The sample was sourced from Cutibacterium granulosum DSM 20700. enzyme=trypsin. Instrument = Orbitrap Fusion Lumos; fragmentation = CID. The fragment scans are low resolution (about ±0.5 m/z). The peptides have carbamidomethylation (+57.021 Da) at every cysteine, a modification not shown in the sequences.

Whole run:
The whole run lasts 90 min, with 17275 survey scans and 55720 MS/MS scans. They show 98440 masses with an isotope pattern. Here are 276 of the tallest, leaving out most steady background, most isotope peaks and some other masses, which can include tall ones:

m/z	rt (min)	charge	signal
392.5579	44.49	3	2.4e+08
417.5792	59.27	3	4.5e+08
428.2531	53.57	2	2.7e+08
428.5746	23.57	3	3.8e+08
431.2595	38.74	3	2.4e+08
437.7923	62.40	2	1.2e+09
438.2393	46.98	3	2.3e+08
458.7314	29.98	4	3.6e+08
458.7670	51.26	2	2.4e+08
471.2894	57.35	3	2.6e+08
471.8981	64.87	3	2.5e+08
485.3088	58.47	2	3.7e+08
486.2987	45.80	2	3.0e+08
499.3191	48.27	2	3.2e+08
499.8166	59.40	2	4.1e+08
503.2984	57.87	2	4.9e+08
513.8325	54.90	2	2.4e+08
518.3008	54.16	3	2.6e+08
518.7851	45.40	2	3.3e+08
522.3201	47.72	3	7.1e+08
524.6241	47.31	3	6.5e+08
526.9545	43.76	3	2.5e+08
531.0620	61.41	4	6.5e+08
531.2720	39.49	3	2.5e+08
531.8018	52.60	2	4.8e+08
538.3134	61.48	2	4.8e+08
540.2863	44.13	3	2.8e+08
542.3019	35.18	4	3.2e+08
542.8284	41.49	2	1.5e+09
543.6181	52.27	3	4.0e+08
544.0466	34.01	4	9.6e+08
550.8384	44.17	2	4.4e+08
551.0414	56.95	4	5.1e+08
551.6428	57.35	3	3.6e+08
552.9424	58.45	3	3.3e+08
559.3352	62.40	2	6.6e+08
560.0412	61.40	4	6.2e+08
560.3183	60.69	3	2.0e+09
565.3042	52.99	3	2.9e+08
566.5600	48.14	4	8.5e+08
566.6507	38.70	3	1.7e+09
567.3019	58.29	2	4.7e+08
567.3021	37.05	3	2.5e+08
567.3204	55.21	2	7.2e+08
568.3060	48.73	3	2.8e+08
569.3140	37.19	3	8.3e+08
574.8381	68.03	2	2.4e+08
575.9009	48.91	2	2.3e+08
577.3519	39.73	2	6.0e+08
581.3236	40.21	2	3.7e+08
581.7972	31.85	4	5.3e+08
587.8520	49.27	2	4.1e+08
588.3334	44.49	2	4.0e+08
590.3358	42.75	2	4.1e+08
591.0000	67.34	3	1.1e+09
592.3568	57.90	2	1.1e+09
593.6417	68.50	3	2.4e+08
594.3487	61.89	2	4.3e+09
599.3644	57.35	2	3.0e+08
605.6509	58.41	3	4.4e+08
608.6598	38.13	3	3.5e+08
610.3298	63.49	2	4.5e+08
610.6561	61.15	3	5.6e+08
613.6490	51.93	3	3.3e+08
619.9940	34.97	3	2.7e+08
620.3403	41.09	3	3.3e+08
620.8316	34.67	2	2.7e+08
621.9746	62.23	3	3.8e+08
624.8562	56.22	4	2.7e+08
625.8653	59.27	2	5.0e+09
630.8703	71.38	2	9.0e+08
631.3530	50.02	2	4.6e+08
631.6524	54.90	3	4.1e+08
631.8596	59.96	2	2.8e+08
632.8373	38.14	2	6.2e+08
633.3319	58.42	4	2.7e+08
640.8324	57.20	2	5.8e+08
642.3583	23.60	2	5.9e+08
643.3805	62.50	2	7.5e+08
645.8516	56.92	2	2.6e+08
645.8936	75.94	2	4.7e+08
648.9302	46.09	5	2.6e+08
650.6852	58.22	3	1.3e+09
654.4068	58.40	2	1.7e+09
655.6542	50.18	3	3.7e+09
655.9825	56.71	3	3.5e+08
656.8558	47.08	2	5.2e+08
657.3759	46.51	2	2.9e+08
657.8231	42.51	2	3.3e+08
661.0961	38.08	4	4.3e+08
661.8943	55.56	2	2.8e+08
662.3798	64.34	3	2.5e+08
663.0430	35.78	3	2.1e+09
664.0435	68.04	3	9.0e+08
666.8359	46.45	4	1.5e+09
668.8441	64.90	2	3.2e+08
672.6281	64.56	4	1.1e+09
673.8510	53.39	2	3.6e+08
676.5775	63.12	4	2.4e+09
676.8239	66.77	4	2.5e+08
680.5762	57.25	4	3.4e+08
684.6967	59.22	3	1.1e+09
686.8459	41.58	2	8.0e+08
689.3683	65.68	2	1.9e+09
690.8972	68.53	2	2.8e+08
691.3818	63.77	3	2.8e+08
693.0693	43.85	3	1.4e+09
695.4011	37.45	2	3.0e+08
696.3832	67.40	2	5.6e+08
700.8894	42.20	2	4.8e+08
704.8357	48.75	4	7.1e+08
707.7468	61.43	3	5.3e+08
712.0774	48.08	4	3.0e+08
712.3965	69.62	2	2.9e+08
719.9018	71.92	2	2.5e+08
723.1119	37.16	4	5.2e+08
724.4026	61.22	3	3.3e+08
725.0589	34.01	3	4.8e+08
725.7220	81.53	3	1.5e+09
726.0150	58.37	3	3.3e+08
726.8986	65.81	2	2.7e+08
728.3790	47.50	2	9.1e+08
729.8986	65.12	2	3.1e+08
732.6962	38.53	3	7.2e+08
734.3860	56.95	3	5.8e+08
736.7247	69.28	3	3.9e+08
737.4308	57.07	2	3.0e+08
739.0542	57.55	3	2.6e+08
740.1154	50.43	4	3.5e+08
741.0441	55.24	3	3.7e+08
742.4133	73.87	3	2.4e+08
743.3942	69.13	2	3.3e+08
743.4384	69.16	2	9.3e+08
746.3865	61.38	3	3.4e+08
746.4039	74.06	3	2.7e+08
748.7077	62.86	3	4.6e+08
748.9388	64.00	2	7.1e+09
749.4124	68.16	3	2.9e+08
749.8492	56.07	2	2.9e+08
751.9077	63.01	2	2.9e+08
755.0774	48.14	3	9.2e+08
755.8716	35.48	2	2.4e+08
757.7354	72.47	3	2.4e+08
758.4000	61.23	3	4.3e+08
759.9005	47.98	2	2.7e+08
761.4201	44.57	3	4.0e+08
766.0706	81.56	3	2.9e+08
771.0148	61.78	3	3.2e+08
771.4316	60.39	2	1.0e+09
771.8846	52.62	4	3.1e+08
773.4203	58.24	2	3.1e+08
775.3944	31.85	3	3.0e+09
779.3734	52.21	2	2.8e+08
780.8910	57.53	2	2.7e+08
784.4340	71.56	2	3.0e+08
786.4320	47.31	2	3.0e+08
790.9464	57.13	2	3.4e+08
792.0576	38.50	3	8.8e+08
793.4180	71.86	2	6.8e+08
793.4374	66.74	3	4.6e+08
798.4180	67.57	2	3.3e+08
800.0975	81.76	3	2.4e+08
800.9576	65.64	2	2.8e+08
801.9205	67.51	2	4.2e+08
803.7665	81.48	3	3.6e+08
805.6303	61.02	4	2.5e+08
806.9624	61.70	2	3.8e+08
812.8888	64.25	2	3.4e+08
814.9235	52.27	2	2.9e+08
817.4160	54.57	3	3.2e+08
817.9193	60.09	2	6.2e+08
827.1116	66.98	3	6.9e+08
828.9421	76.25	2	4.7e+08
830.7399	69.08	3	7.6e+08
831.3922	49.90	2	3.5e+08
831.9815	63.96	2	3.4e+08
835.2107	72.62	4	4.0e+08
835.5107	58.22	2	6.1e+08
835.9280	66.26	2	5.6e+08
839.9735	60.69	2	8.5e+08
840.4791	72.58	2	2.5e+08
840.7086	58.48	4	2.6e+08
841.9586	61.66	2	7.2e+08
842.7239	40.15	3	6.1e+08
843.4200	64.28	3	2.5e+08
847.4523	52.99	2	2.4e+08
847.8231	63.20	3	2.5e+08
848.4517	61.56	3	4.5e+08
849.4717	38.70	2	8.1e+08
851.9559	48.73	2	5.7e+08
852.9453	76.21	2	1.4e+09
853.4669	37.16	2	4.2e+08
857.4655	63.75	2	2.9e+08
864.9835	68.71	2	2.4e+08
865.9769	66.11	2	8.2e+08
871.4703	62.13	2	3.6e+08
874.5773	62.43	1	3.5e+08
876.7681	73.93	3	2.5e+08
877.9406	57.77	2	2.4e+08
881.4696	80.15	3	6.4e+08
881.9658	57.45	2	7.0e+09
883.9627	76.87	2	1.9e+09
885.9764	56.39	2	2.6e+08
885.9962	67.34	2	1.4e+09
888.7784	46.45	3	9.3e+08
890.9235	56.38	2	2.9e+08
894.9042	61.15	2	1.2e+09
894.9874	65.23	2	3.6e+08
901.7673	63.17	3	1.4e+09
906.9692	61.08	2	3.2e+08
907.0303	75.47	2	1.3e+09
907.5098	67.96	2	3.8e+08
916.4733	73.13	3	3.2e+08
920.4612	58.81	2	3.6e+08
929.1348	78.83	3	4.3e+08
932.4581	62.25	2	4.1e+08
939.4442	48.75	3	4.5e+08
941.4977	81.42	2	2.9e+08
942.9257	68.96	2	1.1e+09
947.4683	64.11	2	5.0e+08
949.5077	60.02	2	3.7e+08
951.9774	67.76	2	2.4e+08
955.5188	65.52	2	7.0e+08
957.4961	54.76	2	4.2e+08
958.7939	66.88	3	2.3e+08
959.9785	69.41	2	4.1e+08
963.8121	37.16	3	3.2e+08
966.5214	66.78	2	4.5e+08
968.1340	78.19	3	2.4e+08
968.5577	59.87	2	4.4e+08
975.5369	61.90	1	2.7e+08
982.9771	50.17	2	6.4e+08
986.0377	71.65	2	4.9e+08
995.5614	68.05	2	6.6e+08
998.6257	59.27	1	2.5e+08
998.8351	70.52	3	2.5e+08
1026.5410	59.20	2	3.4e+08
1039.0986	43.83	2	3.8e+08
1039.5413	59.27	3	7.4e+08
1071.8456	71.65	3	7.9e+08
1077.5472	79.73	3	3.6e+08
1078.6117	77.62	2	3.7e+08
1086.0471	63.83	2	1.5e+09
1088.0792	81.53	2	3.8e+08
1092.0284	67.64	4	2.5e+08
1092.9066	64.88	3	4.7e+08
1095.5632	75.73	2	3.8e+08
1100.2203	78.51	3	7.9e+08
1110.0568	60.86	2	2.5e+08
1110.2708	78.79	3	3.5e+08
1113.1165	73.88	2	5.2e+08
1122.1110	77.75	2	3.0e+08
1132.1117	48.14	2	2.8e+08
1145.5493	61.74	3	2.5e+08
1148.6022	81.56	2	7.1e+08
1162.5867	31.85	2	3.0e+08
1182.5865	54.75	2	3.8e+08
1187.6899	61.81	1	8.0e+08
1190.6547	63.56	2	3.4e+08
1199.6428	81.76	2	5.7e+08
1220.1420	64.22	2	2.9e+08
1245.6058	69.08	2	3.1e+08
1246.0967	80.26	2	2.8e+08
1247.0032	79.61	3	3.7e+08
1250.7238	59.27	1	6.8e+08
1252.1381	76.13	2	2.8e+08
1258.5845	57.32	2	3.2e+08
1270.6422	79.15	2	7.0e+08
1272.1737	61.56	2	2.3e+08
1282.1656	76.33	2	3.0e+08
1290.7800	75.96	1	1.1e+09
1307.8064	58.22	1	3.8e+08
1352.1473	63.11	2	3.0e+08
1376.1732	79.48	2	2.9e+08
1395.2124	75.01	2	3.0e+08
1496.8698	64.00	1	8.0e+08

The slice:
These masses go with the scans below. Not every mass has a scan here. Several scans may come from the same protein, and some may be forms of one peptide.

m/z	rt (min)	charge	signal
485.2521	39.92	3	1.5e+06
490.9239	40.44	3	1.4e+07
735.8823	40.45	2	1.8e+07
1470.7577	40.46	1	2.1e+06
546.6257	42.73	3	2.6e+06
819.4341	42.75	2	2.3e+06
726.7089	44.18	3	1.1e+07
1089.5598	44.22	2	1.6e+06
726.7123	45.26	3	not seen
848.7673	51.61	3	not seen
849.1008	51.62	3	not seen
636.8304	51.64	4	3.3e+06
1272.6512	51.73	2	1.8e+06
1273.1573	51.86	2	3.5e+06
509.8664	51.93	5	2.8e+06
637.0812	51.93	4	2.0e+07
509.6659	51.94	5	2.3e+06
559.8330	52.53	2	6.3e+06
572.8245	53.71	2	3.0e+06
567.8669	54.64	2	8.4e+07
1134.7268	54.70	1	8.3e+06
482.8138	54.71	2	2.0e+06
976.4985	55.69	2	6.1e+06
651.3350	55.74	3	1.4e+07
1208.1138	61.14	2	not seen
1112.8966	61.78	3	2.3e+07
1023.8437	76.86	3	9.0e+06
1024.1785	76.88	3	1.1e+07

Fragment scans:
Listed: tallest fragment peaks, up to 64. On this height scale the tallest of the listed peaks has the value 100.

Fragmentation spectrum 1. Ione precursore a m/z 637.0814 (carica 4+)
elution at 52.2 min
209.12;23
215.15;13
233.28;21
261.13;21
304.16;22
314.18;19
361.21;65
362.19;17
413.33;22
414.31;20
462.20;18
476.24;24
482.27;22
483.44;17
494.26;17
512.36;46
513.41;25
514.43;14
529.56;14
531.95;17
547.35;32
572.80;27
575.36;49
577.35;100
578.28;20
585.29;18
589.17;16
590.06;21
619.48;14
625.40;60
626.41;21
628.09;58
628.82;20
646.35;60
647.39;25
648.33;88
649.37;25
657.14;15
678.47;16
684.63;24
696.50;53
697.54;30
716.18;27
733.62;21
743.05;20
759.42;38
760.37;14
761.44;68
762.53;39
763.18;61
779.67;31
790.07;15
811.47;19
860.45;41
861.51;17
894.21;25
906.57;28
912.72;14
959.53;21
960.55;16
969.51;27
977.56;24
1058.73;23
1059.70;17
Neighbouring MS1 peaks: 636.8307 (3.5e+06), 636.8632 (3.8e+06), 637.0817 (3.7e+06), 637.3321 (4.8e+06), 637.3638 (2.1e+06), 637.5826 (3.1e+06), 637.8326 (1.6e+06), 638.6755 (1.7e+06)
Fragment ions: 209.12 = b2; 304.16 = y2; 361.21 = y3; 362.19 = y3 13C; 476.24 = y4; 482.27 = b8(2+); 531.95 = b9(2+); 547.35 = b15(3+); 575.36 = y5; 646.35 = y6; 647.39 = y6 13C; 678.47 = a6; 684.63 = y13(2+); 716.18 = b13(2+); 759.42 = y7; 760.37 = y7 13C; 779.67 = y21(3+); 906.57 = y8; 959.53 = y9-H2O; 977.56 = y9
Proposed sequence: AHLDRIEQVDGPVHAFLAVDGER picked at isotope +1
Probability: 99%
Lower-ranked matches: none in contention
Protein: Glutamyl-tRNA(Gln) amidotransferase subunit A (gatA, A0A9X5LTY4)

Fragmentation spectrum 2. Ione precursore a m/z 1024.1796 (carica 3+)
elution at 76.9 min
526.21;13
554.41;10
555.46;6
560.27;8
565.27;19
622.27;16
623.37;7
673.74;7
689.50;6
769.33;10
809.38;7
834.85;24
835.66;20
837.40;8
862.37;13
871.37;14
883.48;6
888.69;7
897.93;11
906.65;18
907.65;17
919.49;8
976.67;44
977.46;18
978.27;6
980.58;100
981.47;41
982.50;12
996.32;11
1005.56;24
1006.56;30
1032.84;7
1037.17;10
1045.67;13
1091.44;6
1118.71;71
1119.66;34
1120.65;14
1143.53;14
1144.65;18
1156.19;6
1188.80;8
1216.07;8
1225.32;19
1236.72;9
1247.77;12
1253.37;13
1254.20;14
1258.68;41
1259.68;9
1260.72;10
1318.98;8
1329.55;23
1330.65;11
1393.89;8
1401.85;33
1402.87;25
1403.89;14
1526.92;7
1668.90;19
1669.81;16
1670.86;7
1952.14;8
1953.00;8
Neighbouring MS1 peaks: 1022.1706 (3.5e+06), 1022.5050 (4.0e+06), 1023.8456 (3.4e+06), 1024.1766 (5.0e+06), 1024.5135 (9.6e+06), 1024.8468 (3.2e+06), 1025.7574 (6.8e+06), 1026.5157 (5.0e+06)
Fragment ions: 560.27 = b11(2+); 565.27 = y4 or b6; 622.27 = y5; 623.37 = y5 13C; 769.33 = y6; 834.85 = y14(2+); 871.37 = b16(2+); 883.48 = y7; 888.69 = b9-H2O; 906.65 = b9 or b17(2+); 976.67 = y16(2+); 980.58 = y8; 981.47 = y8 13C; 1005.56 = b10; 1045.67 = b19(2+); 1118.71 = b11; 1119.66 = b11 13C; 1143.53 = y9; 1156.19 = y19(2+); 1253.37 = y21(2+) or b23(2+); 1258.68 = y10; 1259.68 = y10 13C; 1318.98 = b24(2+); 1329.55 = y11; 1330.65 = y11 13C; 1401.85 = b13; 1402.87 = b13 13C; 1668.90 = y14; 1669.81 = y14 13C; 1952.14 = y16; 1953.00 = y16 13C
Proposed sequence: IHGGTVPPFVLPWPELADYPNFGMVCR picked at isotope +1
Probability: 99%
Lower-ranked matches: none in contention
Protein: Drug:proton antiporter (L860_00905, A0A9X5LUP1)

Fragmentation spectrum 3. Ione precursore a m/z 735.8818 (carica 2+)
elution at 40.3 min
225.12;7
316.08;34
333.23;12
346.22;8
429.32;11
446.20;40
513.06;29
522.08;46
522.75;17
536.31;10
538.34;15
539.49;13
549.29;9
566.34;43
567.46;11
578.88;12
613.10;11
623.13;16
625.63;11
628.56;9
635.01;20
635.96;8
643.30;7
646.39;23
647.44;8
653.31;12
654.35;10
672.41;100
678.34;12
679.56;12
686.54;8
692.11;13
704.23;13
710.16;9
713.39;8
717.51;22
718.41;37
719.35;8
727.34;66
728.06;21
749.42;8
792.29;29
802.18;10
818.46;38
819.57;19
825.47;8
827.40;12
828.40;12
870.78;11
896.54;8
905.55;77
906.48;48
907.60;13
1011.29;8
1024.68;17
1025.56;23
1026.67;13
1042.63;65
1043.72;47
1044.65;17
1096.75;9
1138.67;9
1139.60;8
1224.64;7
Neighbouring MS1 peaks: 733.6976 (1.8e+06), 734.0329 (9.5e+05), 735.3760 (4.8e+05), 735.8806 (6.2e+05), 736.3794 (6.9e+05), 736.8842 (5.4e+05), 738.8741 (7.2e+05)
Fragment ions: 316.08 = b3; 333.23 = y3; 429.32 = b4; 446.20 = y4; 522.08 = y10(2+); 538.34 = a5; 566.34 = b5; 567.46 = b5 13C; 635.01 = y12(2+); 646.39 = y6; 647.44 = y6 13C; 653.31 = b6; 717.51 = y7; 727.34 = parent-H2O(2+); 818.46 = y8; 819.57 = y8 13C; 825.47 = b8; 896.54 = b9; 905.55 = y9; 906.48 = y9 13C; 1025.56 = b10; 1026.67 = b10 13C; 1042.63 = y10; 1043.72 = y10 13C; 1138.67 = b11; 1139.60 = b11 13C
Proposed sequence: SDLIHSTAAELGTR
Probability: 99%
Lower-ranked matches: none in contention
Protein: Glutamyl-tRNA(Gln) amidotransferase subunit A (gatA, A0A9X5LTY4)

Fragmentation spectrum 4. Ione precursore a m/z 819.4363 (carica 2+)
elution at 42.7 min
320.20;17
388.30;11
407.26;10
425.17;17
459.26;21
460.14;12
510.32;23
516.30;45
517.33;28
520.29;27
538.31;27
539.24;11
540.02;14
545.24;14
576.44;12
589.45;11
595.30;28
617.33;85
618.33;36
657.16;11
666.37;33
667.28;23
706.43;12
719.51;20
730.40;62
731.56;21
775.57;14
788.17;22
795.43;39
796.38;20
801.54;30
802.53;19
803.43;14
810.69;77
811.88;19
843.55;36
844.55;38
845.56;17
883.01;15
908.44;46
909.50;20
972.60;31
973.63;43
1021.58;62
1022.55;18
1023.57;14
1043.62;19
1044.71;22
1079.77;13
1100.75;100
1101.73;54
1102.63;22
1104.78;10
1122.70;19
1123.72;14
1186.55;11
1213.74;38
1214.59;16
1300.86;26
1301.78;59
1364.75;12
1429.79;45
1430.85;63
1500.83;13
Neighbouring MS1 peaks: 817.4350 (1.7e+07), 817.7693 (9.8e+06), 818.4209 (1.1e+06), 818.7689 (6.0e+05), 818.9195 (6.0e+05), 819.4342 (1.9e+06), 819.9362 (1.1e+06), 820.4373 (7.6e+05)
Fragment ions: 320.20 = b3-H2O; 388.30 = y3; 407.26 = b4-H2O; 425.17 = b4; 459.26 = y4; 510.32 = a5; 516.30 = y5; 520.29 = b5-H2O; 538.31 = b5; 539.24 = b5 13C; 595.30 = b6; 617.33 = y6; 618.33 = y6 13C; 666.37 = b7; 730.40 = y7; 731.56 = y7 13C; 795.43 = b8; 796.38 = b8 13C; 810.69 = parent-H2O(2+); 843.55 = y8; 908.44 = b9; 909.50 = b9 13C; 972.60 = y9; 1021.58 = b10; 1022.55 = b10 13C; 1043.62 = y10; 1100.75 = y11; 1101.73 = y11 13C; 1122.70 = b11; 1123.72 = b11 13C; 1213.74 = y12; 1214.59 = y12 13C; 1300.86 = y13; 1364.75 = b14; 1429.79 = y14; 1500.83 = y15
Proposed sequence: HAESLGAELITGANVR
Probability: 99%
Lower-ranked matches: none in contention
Protein: Drug:proton antiporter (L860_00905, A0A9X5LUP1)

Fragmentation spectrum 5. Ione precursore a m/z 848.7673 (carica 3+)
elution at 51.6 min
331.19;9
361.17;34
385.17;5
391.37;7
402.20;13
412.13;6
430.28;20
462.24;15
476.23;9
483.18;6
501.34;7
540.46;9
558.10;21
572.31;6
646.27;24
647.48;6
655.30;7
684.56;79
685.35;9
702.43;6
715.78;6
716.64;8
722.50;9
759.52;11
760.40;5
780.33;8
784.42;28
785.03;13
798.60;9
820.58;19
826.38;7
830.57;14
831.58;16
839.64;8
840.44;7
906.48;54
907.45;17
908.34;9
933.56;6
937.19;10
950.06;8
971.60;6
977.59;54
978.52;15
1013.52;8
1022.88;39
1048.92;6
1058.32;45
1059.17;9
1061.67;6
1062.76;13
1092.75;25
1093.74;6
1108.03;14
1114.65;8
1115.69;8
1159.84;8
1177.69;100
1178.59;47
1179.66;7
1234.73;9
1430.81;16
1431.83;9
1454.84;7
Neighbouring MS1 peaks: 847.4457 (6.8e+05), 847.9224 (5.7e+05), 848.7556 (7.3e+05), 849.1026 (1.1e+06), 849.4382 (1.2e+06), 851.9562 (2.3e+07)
Fragment ions: 361.17 = y3; 476.23 = y4; 558.10 = y10(2+); 646.27 = y6; 684.56 = y13(2+); 759.52 = y7; 760.40 = y7 13C; 784.42 = b14(2+); 906.48 = y8; 907.45 = y8 13C; 950.06 = b17(2+); 977.59 = y9; 978.52 = y9 13C; 1062.76 = b9; 1092.75 = b20(2+); 1114.65 = y10; 1177.69 = b10; 1178.59 = b10 13C; 1234.73 = b11; 1430.81 = b13; 1431.83 = b13 13C
Proposed sequence: AHLDRIEQVDGPVHAFLAVDGER
Probability: 90%
Lower-ranked matches: none in contention
Protein: Glutamyl-tRNA(Gln) amidotransferase subunit A (gatA, A0A9X5LTY4)

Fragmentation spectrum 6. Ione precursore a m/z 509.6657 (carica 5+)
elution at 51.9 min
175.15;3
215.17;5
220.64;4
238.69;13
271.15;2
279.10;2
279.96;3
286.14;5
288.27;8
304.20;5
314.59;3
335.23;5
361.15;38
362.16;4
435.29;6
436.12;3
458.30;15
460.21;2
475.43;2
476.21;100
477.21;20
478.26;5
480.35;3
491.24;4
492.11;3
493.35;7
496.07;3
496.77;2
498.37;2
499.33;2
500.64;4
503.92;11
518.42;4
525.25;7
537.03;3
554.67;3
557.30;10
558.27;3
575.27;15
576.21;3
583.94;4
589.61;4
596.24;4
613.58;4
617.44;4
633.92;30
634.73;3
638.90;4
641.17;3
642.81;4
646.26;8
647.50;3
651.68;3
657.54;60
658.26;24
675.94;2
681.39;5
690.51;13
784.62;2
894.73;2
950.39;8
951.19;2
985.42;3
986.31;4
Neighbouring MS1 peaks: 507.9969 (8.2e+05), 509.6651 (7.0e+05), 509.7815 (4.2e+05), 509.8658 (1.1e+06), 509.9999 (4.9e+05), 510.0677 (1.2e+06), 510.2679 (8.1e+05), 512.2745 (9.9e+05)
Same neutral mass as scan 5, in a different charge state and at about the same time. Shared peaks include scan 5's b17(2+), y3, y4 and y6.
Fragment ions: 175.15 = y1; 238.69 = y4(2+); 286.14 = y2-H2O; 361.15 = y3; 362.16 = y3 13C; 458.30 = y4-H2O; 476.21 = y4; 477.21 = y4 13C; 557.30 = y5-H2O; 575.27 = y5; 576.21 = y5 13C; 633.92 = b17(3+); 646.26 = y6; 657.54 = b18(3+) or b12-H2O(2+); 690.51 = b19(3+); 950.39 = b17(2+)
Proposed sequence: AHLDRIEQVDGPVHAFLAVDGER
Probability: 99%
Lower-ranked matches: none in contention
Protein: Glutamyl-tRNA(Gln) amidotransferase subunit A (gatA, A0A9X5LTY4)

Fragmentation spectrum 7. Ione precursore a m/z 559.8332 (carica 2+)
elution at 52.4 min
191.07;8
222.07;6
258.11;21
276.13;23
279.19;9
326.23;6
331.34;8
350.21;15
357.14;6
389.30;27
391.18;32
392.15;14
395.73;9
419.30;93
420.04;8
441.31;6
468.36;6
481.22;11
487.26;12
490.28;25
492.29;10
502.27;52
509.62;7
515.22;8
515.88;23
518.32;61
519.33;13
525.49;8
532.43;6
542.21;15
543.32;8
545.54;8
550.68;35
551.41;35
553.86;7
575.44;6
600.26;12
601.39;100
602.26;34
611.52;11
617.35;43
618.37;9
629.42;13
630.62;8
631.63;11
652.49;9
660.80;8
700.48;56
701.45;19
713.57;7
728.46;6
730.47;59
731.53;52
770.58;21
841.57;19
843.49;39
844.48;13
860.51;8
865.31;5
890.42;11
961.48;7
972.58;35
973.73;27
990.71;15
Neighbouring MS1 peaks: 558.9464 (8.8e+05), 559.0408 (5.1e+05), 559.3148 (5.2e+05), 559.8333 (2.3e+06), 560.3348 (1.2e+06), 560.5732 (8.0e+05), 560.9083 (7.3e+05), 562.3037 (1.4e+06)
Fragment ions: 258.11 = y2-H2O; 276.13 = y2; 389.30 = y3; 419.30 = b4 or y7(2+); 490.28 = a5; 502.27 = y4; 518.32 = b5; 519.33 = b5 13C; 550.68 = parent-H2O(2+); 600.26 = b6-NH3; 601.39 = y5; 602.26 = y5 13C; 617.35 = b6; 618.37 = b6 13C; 700.48 = y6; 701.45 = y6 13C; 730.47 = b7; 843.49 = b8; 844.48 = b8 13C; 972.58 = b9; 973.73 = b9 13C
Proposed sequence: (pyro)-QGLHVVLLEK
Probability: 99%
Lower-ranked matches: none in contention
Protein: Drug:proton antiporter (L860_00905, A0A9X5LUP1)

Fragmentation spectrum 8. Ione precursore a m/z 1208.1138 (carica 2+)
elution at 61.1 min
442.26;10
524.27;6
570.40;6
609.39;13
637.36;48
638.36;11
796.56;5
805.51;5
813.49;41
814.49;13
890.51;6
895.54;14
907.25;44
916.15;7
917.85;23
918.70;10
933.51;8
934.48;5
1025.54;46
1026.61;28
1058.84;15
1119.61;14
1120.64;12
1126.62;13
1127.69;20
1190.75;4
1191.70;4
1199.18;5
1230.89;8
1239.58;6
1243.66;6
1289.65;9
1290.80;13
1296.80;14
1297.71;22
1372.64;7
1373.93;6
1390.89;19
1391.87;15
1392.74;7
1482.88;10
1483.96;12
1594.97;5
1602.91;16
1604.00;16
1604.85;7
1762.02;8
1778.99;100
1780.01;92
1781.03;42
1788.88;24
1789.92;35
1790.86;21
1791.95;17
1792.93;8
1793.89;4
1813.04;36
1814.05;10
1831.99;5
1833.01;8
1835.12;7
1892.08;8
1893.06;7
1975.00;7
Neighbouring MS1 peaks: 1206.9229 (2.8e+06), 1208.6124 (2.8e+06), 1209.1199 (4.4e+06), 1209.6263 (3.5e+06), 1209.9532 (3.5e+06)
Fragment ions: 442.26 = y4; 524.27 = b4; 609.39 = a5; 637.36 = b5; 638.36 = b5 13C; 796.56 = y7-NH3; 805.51 = b7; 813.49 = y7; 814.49 = y7 13C; 933.51 = b8; 934.48 = b8 13C; 1025.54 = y9; 1026.61 = y9 13C; 1058.84 = y19(2+); 1119.61 = b9; 1120.64 = b9 13C; 1126.62 = y10; 1199.18 = parent-H2O(2+); 1239.58 = y11; 1289.65 = b11; 1296.80 = y12; 1372.64 = b12-H2O; 1390.89 = b12; 1391.87 = b12 13C; 1482.88 = y13; 1602.91 = b14; 1604.00 = b14 13C; 1762.02 = y16-NH3; 1778.99 = y16; 1780.01 = y16 13C; 1892.08 = y17; 1893.06 = y17 13C
Proposed sequence: WLSHLPAQWGLTPDNQEGPIR
Probability: 99%
Lower-ranked matches: none in contention
Protein: Drug:proton antiporter (L860_00905, A0A9X5LUP1)

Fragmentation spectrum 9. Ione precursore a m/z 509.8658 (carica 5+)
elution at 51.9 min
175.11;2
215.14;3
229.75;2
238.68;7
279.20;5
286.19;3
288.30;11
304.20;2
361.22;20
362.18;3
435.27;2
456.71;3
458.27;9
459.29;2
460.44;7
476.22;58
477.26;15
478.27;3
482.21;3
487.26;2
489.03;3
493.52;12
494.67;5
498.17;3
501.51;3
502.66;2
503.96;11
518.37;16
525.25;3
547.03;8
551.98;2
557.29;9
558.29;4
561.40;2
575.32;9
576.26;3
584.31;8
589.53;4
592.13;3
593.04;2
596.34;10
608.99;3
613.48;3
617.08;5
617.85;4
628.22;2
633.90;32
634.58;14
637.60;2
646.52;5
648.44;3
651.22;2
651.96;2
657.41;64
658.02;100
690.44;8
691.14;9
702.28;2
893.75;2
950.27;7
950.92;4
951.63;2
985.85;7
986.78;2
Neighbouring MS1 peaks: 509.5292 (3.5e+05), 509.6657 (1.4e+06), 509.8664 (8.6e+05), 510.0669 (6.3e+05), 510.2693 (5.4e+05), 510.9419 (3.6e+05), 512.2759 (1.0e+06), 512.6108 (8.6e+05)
Fragment ions: 175.11 = y1; 286.19 = y2-H2O; 288.30 = y5(2+) or b5-H2O(2+); 361.22 = y3; 362.18 = y3 13C; 458.27 = y4-H2O; 476.22 = y4; 477.26 = y4 13C; 557.29 = y5-H2O; 575.32 = y5; 596.34 = b16(3+); 633.90 = b17(3+); 646.52 = y6; 657.41 = b18(3+) or b12-H2O(2+); 690.44 = b19(3+); 950.27 = b17(2+)
Proposed sequence: AHLDRIEQVDGPVHAFLAVDGER picked at isotope +1
Probability: 99%
Lower-ranked matches: none in contention
Protein: Glutamyl-tRNA(Gln) amidotransferase subunit A (gatA, A0A9X5LTY4)

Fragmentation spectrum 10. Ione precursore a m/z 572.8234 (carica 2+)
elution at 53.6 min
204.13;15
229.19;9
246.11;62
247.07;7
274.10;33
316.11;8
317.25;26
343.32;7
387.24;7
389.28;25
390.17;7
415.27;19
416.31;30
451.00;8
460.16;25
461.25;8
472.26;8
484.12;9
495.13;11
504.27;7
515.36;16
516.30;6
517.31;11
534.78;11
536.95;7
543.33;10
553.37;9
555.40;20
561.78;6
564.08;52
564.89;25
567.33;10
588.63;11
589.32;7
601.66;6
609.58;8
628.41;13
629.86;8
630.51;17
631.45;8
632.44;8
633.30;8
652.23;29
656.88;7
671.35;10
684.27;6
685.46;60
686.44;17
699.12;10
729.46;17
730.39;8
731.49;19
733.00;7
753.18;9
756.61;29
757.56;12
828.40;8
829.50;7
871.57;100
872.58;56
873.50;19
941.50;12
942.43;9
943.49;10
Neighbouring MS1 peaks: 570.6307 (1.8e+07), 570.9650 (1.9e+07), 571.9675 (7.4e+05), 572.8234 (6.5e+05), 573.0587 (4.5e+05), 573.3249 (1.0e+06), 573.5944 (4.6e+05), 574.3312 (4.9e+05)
Fragment ions: 204.13 = y2; 246.11 = a2; 274.10 = b2; 317.25 = y3; 343.32 = y7(2+); 389.28 = b3; 390.17 = b3 13C; 416.31 = y4; 460.16 = b4; 461.25 = b4 13C; 515.36 = y5; 516.30 = y5 13C; 517.31 = b5; 564.08 = parent-H2O(2+); 628.41 = y6; 685.46 = y7; 686.44 = y7 13C; 729.46 = b7; 730.39 = b7 13C; 756.61 = y8; 757.56 = y8 13C; 828.40 = b8; 871.57 = y9; 872.58 = y9 13C; 941.50 = b9
Proposed sequence: CLDAGLVVLGK
Probability: 99%
Lower-ranked matches: none in contention
Protein: Glutamyl-tRNA(Gln) amidotransferase subunit A (gatA, A0A9X5LTY4)

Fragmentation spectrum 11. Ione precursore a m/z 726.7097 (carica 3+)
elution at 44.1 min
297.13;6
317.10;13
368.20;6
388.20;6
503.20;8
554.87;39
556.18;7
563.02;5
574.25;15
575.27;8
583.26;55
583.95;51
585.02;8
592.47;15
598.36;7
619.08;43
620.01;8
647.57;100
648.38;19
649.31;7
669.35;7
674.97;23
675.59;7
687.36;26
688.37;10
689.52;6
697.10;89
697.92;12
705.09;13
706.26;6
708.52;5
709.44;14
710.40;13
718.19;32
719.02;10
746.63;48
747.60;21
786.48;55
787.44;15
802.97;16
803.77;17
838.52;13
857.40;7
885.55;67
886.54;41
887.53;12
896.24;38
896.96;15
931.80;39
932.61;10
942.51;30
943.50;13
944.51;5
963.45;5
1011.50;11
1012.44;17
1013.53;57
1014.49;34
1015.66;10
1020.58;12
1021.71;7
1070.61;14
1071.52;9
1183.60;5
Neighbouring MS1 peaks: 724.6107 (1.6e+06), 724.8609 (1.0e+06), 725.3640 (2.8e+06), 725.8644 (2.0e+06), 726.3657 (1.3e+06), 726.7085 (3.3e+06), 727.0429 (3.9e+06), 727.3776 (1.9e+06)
Fragment ions: 317.10 = b3; 388.20 = b4; 503.20 = b5; 554.87 = y12(2+); 556.18 = b6-H2O; 574.25 = b6; 583.26 = y13(2+); 619.08 = y14(2+); 647.57 = y15(2+); 669.35 = b7-H2O; 674.97 = y22(3+); 687.36 = b7; 688.37 = b7 13C; 697.10 = y16(2+); 746.63 = y17(2+); 786.48 = b8; 787.44 = b8 13C; 802.97 = y18(2+); 838.52 = y19(2+); 857.40 = a9; 885.55 = b9; 886.54 = b9 13C; 896.24 = y20(2+); 931.80 = y21(2+); 942.51 = b10; 943.50 = b10 13C; 1011.50 = y11 or y22(2+); 1013.53 = b11; 1014.49 = b11 13C; 1070.61 = b12; 1071.52 = b12 13C
Proposed sequence: GVCADALVVGAGPGGSATAAHLAR
Probability: 90%
Lower-ranked matches: none in contention
Protein: Drug:proton antiporter (L860_00905, A0A9X5LUP1)

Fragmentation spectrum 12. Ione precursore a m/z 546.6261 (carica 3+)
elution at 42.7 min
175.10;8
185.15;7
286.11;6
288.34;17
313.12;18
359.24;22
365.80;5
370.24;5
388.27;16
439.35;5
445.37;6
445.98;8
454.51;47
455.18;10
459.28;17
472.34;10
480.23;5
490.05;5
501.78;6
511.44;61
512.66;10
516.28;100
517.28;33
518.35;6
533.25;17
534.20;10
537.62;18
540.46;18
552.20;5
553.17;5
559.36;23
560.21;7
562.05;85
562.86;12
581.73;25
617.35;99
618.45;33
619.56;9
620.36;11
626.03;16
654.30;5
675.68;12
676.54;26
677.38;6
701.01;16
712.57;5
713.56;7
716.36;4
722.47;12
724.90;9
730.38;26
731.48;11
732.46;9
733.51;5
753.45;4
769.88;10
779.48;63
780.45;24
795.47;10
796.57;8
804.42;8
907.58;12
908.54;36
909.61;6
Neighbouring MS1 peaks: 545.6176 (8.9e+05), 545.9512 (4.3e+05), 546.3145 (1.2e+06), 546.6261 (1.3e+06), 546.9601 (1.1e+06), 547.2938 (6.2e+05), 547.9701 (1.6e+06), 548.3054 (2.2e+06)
The same neutral mass as scan 4, in a different charge state and at about the same time. Recurring here: scan 4's b8, b9, y3, y4, y5, y6 and y7.
Fragment ions: 175.10 = y1; 365.80 = y7(2+); 370.24 = y3-H2O; 388.27 = y3; 454.51 = b9(2+); 459.28 = y4; 511.44 = b10(2+); 516.28 = y5; 517.28 = y5 13C; 562.05 = b11(2+); 617.35 = y6; 618.45 = y6 13C; 626.03 = b13(2+); 730.38 = y7; 731.48 = y7 13C; 795.47 = b8; 908.54 = b9; 909.61 = b9 13C
Proposed sequence: HAESLGAELITGANVR
Probability: 90%
Lower-ranked matches: none in contention
Protein: Drug:proton antiporter (L860_00905, A0A9X5LUP1)

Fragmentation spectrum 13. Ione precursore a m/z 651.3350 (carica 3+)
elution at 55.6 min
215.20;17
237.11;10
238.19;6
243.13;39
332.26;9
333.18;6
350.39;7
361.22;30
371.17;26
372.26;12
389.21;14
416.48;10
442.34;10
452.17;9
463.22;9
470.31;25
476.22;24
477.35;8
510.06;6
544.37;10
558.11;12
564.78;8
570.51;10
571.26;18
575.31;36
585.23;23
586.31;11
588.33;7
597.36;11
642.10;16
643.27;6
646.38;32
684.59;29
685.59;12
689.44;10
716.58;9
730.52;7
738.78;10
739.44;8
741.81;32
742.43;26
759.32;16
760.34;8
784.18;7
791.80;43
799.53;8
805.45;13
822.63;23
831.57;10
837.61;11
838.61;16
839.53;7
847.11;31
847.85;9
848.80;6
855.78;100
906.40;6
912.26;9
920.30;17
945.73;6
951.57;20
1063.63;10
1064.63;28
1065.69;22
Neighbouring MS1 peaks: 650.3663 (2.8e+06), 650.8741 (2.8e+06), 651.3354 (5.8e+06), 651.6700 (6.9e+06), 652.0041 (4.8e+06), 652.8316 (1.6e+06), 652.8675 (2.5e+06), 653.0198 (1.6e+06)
Against scan 5, this peptide measures about 592.30 Da lighter. Shared peaks include that scan's y3, y4, y6, y7, y8 and y13(2+). Moved by the same mass: scan 5's b9 to 470.31 (b4 here), b10 to 585.23 (b5 here).
Fragment ions: 215.20 = a2; 243.13 = b2; 361.22 = y3; 371.17 = b3; 452.17 = b4-H2O; 470.31 = b4; 476.22 = y4; 477.35 = y4 13C; 575.31 = y5; 585.23 = b5; 586.31 = b5 13C; 588.33 = b11-H2O(2+); 597.36 = b11(2+); 646.38 = y6; 684.59 = y13(2+); 689.44 = b13(2+); 738.78 = b14(2+); 739.44 = b7; 741.81 = y14(2+); 759.32 = y7; 760.34 = y7 13C; 791.80 = y15(2+); 855.78 = y16(2+); 906.40 = y8; 920.30 = y17(2+)
Proposed sequence: IEQVDGPVHAFLAVDGER
Probability: 99%
Lower-ranked matches: none in contention
Protein: Glutamyl-tRNA(Gln) amidotransferase subunit A (gatA, A0A9X5LTY4)

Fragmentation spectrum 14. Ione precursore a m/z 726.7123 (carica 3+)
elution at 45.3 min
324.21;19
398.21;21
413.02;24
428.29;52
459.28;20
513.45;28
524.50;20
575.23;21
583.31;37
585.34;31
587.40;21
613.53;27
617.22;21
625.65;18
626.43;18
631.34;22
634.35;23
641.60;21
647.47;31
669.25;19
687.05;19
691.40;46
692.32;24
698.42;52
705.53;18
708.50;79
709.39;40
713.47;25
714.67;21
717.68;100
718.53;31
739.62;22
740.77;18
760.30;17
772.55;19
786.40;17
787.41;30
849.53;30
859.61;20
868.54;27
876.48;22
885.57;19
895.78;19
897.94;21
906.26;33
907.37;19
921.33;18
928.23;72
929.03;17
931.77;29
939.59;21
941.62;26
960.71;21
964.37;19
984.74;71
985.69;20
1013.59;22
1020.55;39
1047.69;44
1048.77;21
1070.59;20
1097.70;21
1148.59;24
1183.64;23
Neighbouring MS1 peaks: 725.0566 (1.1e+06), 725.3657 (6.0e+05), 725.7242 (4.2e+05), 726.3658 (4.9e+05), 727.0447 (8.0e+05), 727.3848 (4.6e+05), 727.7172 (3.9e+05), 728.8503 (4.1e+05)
The same precursor as scan 11. Shared peaks include scan 11's b8, b9, b11, b12, y13(2+), y15(2+) and y21(2+).
Fragment ions: 583.31 = y13(2+); 641.60 = b15(2+); 647.47 = y15(2+); 739.62 = y7; 786.40 = b8; 885.57 = b9; 931.77 = y21(2+); 1013.59 = b11; 1070.59 = b12
Proposed sequence: GVCADALVVGAGPGGSATAAHLAR
Probability: 90%
Lower-ranked matches: none in contention
Protein: Drug:proton antiporter (L860_00905, A0A9X5LUP1)

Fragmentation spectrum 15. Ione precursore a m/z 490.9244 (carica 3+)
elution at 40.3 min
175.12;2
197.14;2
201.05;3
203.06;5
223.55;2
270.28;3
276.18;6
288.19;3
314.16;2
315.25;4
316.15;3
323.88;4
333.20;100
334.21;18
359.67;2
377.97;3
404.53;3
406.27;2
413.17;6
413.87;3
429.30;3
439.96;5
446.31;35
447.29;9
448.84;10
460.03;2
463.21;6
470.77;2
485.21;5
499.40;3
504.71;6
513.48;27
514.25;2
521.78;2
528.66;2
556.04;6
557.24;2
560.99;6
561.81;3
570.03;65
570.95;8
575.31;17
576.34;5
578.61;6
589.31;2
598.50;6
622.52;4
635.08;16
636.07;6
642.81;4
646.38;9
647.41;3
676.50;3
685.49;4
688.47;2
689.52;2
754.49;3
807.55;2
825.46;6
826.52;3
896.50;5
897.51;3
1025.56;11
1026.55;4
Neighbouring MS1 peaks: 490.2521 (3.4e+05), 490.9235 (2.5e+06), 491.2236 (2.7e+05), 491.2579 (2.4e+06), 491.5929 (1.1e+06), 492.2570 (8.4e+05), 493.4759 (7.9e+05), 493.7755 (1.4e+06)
The same neutral mass as scan 3, in a different charge state and at about the same time. The peaks in common include scan 3's b8, b9, y3, y4, y6, y10(2+) and y12(2+).
Fragment ions: 203.06 = b2; 276.18 = y2; 333.20 = y3; 446.31 = y4; 447.29 = y4 13C; 448.84 = b9(2+); 513.48 = b10(2+); 521.78 = y10(2+); 570.03 = b11(2+); 575.31 = y5; 576.34 = y5 13C; 598.50 = b12(2+); 635.08 = y12(2+); 646.38 = y6; 647.41 = y6 13C; 754.49 = b7; 825.46 = b8; 826.52 = b8 13C; 896.50 = b9; 897.51 = b9 13C; 1025.56 = b10 or y10-NH3
Proposed sequence: SDLIHSTAAELGTR
Probability: 99%
Lower-ranked matches: none in contention
Protein: Glutamyl-tRNA(Gln) amidotransferase subunit A (gatA, A0A9X5LTY4)

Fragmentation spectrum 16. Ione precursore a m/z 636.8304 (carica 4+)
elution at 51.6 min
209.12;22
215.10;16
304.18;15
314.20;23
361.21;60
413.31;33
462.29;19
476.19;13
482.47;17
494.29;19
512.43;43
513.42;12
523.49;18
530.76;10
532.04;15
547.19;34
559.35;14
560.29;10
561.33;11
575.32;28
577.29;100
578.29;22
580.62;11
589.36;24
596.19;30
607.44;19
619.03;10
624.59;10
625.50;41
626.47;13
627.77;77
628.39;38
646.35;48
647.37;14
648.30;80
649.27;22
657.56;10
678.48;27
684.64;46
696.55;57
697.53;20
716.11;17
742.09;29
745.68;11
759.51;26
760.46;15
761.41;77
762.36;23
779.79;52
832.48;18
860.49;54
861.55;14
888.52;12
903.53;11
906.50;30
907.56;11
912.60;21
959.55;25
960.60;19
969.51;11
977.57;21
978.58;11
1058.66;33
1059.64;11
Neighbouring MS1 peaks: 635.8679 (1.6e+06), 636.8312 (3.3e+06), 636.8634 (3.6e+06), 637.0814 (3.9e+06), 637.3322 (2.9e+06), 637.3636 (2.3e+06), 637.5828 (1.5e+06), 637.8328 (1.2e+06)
Same neutral mass as scan 6, in a different charge state and at about the same time. The peaks in common include that scan's y3, y4, y5 and y6.
Fragment ions: 209.12 = b2; 304.18 = y2; 361.21 = y3; 476.19 = y4; 482.47 = b8(2+); 532.04 = b9(2+); 547.19 = b15(3+); 575.32 = y5; 589.36 = b10(2+); 596.19 = b16(3+); 607.44 = y11(2+); 646.35 = y6; 647.37 = y6 13C; 657.56 = b12-H2O(2+) or b18(3+); 678.48 = a6; 684.64 = y13(2+); 716.11 = b13(2+); 742.09 = y14(2+) or y20(3+); 759.51 = y7; 760.46 = y7 13C; 779.79 = y21(3+); 888.52 = y8-H2O; 906.50 = y8; 907.56 = y8 13C; 959.55 = y9-H2O; 960.60 = y9-H2O 13C; 977.57 = y9; 978.58 = y9 13C
Proposed sequence: AHLDRIEQVDGPVHAFLAVDGER
Probability: 99%
Lower-ranked matches: none in contention
Protein: Glutamyl-tRNA(Gln) amidotransferase subunit A (gatA, A0A9X5LTY4)

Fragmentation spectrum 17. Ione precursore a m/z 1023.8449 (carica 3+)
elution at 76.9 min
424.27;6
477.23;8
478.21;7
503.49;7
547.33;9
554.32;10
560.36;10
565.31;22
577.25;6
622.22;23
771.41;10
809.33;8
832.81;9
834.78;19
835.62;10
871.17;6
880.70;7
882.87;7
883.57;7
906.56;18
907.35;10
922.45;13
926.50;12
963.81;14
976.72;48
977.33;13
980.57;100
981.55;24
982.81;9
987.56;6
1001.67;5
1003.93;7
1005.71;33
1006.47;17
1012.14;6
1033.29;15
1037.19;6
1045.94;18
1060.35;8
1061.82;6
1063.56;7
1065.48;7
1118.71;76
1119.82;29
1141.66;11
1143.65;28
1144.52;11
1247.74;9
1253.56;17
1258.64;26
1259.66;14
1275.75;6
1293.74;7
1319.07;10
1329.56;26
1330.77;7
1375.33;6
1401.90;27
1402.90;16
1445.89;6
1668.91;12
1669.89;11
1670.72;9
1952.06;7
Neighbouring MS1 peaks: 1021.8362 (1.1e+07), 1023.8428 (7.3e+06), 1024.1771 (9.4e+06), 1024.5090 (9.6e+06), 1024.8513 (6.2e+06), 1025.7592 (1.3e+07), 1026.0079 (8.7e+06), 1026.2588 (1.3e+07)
Fragment ions: 503.49 = b10(2+); 547.33 = y4-H2O or b6-H2O; 565.31 = y4 or b6; 622.22 = y5; 834.78 = y14(2+); 871.17 = b16(2+); 883.57 = y7; 906.56 = b9 or b17(2+); 976.72 = y16(2+); 980.57 = y8; 981.55 = y8 13C; 987.56 = b10-H2O; 1005.71 = b10; 1033.29 = y17(2+); 1045.94 = b19(2+); 1118.71 = b11; 1119.82 = b11 13C; 1143.65 = y9; 1144.52 = y9 13C; 1253.56 = b23(2+) or y21(2+); 1258.64 = y10; 1259.66 = y10 13C; 1293.74 = y22-H2O(2+); 1319.07 = b24(2+); 1329.56 = y11; 1401.90 = b13; 1402.90 = b13 13C; 1668.91 = y14; 1669.89 = y14 13C; 1952.06 = y16
Proposed sequence: IHGGTVPPFVLPWPELADYPNFGMVCR
Probability: 99%
Lower-ranked matches: none in contention
Protein: Drug:proton antiporter (L860_00905, A0A9X5LUP1)

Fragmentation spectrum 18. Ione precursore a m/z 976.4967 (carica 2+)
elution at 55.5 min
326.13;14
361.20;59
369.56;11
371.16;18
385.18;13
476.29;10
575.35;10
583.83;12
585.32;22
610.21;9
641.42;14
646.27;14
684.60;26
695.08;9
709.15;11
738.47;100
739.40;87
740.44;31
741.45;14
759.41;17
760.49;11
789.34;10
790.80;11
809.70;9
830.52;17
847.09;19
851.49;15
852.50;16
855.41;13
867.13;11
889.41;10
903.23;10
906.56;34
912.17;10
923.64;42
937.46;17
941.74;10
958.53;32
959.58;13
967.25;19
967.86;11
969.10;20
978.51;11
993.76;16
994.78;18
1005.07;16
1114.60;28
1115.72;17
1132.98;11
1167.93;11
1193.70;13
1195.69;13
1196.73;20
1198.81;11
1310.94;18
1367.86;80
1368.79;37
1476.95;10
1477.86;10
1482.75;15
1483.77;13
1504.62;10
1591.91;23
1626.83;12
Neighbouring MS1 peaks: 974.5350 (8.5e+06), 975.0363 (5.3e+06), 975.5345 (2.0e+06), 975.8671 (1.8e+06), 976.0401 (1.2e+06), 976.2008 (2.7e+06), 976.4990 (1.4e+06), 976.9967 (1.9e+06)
Same neutral mass as scan 13, in a different charge state and at about the same time. The peaks in common include that scan's y3, y4, y5, y6, y7, y8, y13(2+) and y16(2+).
Fragment ions: 361.20 = y3; 371.16 = b3; 476.29 = y4; 575.35 = y5; 585.32 = b5; 646.27 = y6; 684.60 = y13(2+); 759.41 = y7; 855.41 = y16(2+); 889.41 = y8-NH3 or b17(2+); 906.56 = y8; 958.53 = b9-NH3; 959.58 = b9-NH3 13C; 1114.60 = y10; 1115.72 = y10 13C; 1193.70 = b11; 1195.69 = y11-H2O; 1367.86 = y13; 1368.79 = y13 13C; 1476.95 = b14; 1477.86 = b14 13C; 1482.75 = y14; 1483.77 = y14 13C; 1591.91 = b15
Proposed sequence: IEQVDGPVHAFLAVDGER
Probability: 99%
Lower-ranked matches: none in contention
Protein: Glutamyl-tRNA(Gln) amidotransferase subunit A (gatA, A0A9X5LTY4)

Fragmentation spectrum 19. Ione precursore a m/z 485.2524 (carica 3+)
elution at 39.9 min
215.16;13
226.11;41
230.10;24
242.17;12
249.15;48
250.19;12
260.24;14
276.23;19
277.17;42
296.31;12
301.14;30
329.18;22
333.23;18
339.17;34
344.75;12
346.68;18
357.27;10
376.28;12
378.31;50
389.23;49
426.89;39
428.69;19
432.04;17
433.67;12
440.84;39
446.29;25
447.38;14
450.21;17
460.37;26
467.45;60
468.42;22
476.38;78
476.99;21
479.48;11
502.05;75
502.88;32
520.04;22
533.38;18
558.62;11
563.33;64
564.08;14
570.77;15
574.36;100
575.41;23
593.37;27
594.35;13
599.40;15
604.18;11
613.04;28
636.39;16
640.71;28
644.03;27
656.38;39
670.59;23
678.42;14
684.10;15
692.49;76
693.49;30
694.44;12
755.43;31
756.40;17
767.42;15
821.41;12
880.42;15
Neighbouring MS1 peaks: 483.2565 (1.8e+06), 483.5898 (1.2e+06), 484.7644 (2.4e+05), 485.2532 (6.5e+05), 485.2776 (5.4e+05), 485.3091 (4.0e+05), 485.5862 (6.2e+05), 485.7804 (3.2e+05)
Fragment ions: 230.10 = b3; 276.23 = y2; 329.18 = b4; 389.23 = y3; 440.84 = b9(2+); 460.37 = y4; 479.48 = parent-H2O(3+); 520.04 = y9(2+); 533.38 = b11(2+); 563.33 = y10(2+); 574.36 = y5; 575.41 = y5 13C; 613.04 = y11(2+); 670.59 = y12(2+); 767.42 = b8; 880.42 = b9
Proposed sequence: GGDVSDHVINALTR
Probability: 99%
Lower-ranked matches: none in contention
Protein: Drug:proton antiporter (L860_00905, A0A9X5LUP1)

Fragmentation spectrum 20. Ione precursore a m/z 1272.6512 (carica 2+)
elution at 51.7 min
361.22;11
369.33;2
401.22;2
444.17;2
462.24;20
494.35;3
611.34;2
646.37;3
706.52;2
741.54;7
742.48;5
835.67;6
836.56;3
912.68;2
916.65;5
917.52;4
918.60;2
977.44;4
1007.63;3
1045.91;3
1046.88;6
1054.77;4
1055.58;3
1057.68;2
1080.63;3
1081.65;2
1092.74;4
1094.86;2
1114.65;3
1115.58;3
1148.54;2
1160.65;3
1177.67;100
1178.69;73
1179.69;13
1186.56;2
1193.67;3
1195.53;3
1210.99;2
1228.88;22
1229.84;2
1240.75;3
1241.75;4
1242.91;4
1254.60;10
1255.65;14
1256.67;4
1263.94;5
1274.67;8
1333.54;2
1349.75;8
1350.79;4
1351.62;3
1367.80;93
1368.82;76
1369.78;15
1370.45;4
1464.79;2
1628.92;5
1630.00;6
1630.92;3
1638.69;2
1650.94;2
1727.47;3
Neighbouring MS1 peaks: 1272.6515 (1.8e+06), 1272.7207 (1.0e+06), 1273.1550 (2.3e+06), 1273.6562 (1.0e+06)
The same neutral mass as scan 16, at another charge and at about the same time. The peaks in common include that scan's y3, y6 and y9.
Fragment ions: 361.22 = y3; 646.37 = y6; 706.52 = b6; 741.54 = y7-H2O; 835.67 = b7; 836.56 = b7 13C; 977.44 = y9; 1054.77 = y19(2+); 1114.65 = y10; 1115.58 = y10 13C; 1160.65 = b10-NH3; 1177.67 = b10; 1178.69 = b10 13C; 1263.94 = parent-H2O(2+); 1349.75 = y13-H2O; 1367.80 = y13; 1368.82 = y13 13C; 1464.79 = y14-H2O
Proposed sequence: AHLDRIEQVDGPVHAFLAVDGER
Probability: 90%
Lower-ranked matches: none in contention
Protein: Glutamyl-tRNA(Gln) amidotransferase subunit A (gatA, A0A9X5LTY4)

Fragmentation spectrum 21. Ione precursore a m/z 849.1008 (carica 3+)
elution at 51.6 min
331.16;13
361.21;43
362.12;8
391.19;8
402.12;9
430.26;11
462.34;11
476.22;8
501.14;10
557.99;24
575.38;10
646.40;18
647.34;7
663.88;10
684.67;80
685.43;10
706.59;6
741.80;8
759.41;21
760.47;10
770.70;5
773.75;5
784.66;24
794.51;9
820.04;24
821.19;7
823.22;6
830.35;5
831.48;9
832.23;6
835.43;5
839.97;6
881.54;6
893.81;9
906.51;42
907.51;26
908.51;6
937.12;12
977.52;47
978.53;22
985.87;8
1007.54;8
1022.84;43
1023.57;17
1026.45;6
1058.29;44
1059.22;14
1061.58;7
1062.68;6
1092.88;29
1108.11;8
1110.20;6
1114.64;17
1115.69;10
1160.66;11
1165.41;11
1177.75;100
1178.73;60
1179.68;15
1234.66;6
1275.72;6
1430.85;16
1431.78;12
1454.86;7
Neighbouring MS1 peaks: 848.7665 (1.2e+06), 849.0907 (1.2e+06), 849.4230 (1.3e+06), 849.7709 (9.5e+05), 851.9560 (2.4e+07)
Fragment ions: 361.21 = y3; 362.12 = y3 13C; 476.22 = y4; 557.99 = y10(2+); 575.38 = y5; 646.40 = y6; 647.34 = y6 13C; 684.67 = y13(2+); 706.59 = b6; 759.41 = y7; 760.47 = y7 13C; 784.66 = b14(2+); 820.04 = b15(2+); 835.43 = b7; 893.81 = b16(2+); 906.51 = y8; 907.51 = y8 13C; 977.52 = y9; 978.53 = y9 13C; 1092.88 = b20(2+); 1114.64 = y10; 1115.69 = y10 13C; 1160.66 = b10-NH3; 1177.75 = b10; 1178.73 = b10 13C; 1234.66 = b11; 1430.85 = b13; 1431.78 = b13 13C
Proposed sequence: AHLDRIEQVDGPVHAFLAVDGER picked at isotope +1
Probability: 65%
Lower-ranked matches: AHLDRIEQ(deam)VDGPVHAFLAVDGER, 15%
Protein: Glutamyl-tRNA(Gln) amidotransferase subunit A (gatA, A0A9X5LTY4)

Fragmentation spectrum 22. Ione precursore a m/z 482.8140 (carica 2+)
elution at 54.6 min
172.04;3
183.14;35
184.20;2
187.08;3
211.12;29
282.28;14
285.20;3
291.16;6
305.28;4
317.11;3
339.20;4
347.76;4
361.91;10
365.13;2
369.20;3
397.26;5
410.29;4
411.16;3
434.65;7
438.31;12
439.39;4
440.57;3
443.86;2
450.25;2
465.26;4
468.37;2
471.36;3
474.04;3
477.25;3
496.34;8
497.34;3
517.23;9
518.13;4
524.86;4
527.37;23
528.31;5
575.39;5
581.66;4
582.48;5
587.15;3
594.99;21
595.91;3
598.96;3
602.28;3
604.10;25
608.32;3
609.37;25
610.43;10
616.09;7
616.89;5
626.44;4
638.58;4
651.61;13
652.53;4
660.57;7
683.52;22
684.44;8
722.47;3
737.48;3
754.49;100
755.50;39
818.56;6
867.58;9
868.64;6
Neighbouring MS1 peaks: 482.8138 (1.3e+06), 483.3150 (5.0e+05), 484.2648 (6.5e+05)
Fragment ions: 183.14 = a2; 211.12 = b2; 282.28 = b3; 339.20 = b4; 438.31 = b5; 439.39 = b5 13C; 527.37 = y5; 528.31 = y5 13C; 609.37 = y6-NH3; 610.43 = y6-NH3 13C; 626.44 = y6; 683.52 = y7; 684.44 = y7 13C; 737.48 = y8-NH3; 754.49 = y8; 755.50 = y8 13C; 818.56 = b9; 867.58 = y9
Proposed sequence: PLAGVPIAVK
Probability: 99%
Lower-ranked matches: none in contention
Protein: Glutamyl-tRNA(Gln) amidotransferase subunit A (gatA, A0A9X5LTY4)

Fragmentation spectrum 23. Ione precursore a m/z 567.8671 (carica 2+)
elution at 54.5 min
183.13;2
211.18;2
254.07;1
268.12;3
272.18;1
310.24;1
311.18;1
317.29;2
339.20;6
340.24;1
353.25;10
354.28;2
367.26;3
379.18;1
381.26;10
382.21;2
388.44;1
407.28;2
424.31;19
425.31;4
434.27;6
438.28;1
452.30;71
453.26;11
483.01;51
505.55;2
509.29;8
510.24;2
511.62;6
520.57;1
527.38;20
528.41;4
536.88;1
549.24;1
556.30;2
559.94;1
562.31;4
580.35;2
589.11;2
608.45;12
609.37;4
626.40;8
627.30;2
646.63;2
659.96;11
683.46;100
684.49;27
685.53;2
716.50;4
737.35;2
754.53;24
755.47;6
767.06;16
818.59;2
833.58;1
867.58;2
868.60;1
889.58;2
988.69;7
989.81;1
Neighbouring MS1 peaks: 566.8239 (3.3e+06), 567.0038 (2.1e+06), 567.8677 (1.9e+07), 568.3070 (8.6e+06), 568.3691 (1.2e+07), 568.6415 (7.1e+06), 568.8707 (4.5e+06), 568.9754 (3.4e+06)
Against scan 22, this peptide measures about 170.11 Da heavier. The peaks in common include scan 22's y5, y6, y7, y8 and y9. Moved by the same mass: scan 22's b2 to 381.26 (b4 here), b3 to 452.30 (b5 here), b4 to 509.29 (b6 here), b5 to 608.45 (b7 here), b9 to 988.69 (b11 here).
Fragment ions: 268.12 = b3; 317.29 = y3; 353.25 = a4; 381.26 = b4; 382.21 = b4 13C; 424.31 = a5; 452.30 = b5; 453.26 = b5 13C; 483.01 = y10(2+); 509.29 = b6; 510.24 = b6 13C; 527.38 = y5; 528.41 = y5 13C; 608.45 = b7; 626.40 = y6; 627.30 = y6 13C; 683.46 = y7; 684.49 = y7 13C; 754.53 = y8; 755.47 = y8 13C; 867.58 = y9; 868.60 = y9 13C; 988.69 = b11; 989.81 = b11 13C
Proposed sequence: LGPLAGVPIAVK
Probability: 99%
Lower-ranked matches: none in contention
Protein: Glutamyl-tRNA(Gln) amidotransferase subunit A (gatA, A0A9X5LTY4)

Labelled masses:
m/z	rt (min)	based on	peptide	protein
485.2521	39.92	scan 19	GGDVSDHVINALTR	Drug:proton antiporter (A0A9X5LUP1)
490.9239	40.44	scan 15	SDLIHSTAAELGTR	gatA
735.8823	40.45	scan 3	SDLIHSTAAELGTR	gatA
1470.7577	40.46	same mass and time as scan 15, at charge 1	SDLIHSTAAELGTR	gatA
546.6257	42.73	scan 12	HAESLGAELITGANVR	Drug:proton antiporter (A0A9X5LUP1)
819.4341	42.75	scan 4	HAESLGAELITGANVR	Drug:proton antiporter (A0A9X5LUP1)
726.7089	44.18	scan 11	GVCADALVVGAGPGGSATAAHLAR	Drug:proton antiporter (A0A9X5LUP1)
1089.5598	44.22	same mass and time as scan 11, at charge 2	GVCADALVVGAGPGGSATAAHLAR	Drug:proton antiporter (A0A9X5LUP1)
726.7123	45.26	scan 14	GVCADALVVGAGPGGSATAAHLAR	Drug:proton antiporter (A0A9X5LUP1)
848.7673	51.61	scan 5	AHLDRIEQVDGPVHAFLAVDGER	gatA
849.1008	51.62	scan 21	AHLDRIEQVDGPVHAFLAVDGER picked at isotope +1 (uncertain)	gatA
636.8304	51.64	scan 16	AHLDRIEQVDGPVHAFLAVDGER	gatA
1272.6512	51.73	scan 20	AHLDRIEQVDGPVHAFLAVDGER	gatA
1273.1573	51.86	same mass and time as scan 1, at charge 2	AHLDRIEQVDGPVHAFLAVDGER picked at isotope +1	gatA
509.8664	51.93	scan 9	AHLDRIEQVDGPVHAFLAVDGER picked at isotope +1	gatA
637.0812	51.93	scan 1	AHLDRIEQVDGPVHAFLAVDGER picked at isotope +1	gatA
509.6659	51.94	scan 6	AHLDRIEQVDGPVHAFLAVDGER	gatA
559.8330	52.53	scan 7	(pyro)-QGLHVVLLEK	Drug:proton antiporter (A0A9X5LUP1)
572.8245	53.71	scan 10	CLDAGLVVLGK	gatA
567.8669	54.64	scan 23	LGPLAGVPIAVK	gatA
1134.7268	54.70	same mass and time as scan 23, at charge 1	LGPLAGVPIAVK	gatA
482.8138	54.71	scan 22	PLAGVPIAVK	gatA
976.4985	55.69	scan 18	IEQVDGPVHAFLAVDGER	gatA
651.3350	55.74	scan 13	IEQVDGPVHAFLAVDGER	gatA
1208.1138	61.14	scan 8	WLSHLPAQWGLTPDNQEGPIR	Drug:proton antiporter (A0A9X5LUP1)
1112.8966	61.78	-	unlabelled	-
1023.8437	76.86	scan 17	IHGGTVPPFVLPWPELADYPNFGMVCR	Drug:proton antiporter (A0A9X5LUP1)
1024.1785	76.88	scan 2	IHGGTVPPFVLPWPELADYPNFGMVCR picked at isotope +1	Drug:proton antiporter (A0A9X5LUP1)

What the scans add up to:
- Scans 1, 3, 5, 6, 9, 10, 13, 15, 16, 18, 20, 21, 22 and 23: 6 peptides of Glutamyl-tRNA(Gln) amidotransferase subunit A (gatA, A0A9X5LTY4). These scans cover residues 2-15, 29-51, 69-80 and 112-122 of its 501 residues.
- Scans 2, 4, 7, 8, 11, 12, 14, 17 and 19: 6 peptides of Drug:proton antiporter (L860_00905, A0A9X5LUP1). These scans cover residues 8-41, 83-109, 120-135, 260-280 and 407-420 of its 425 residues.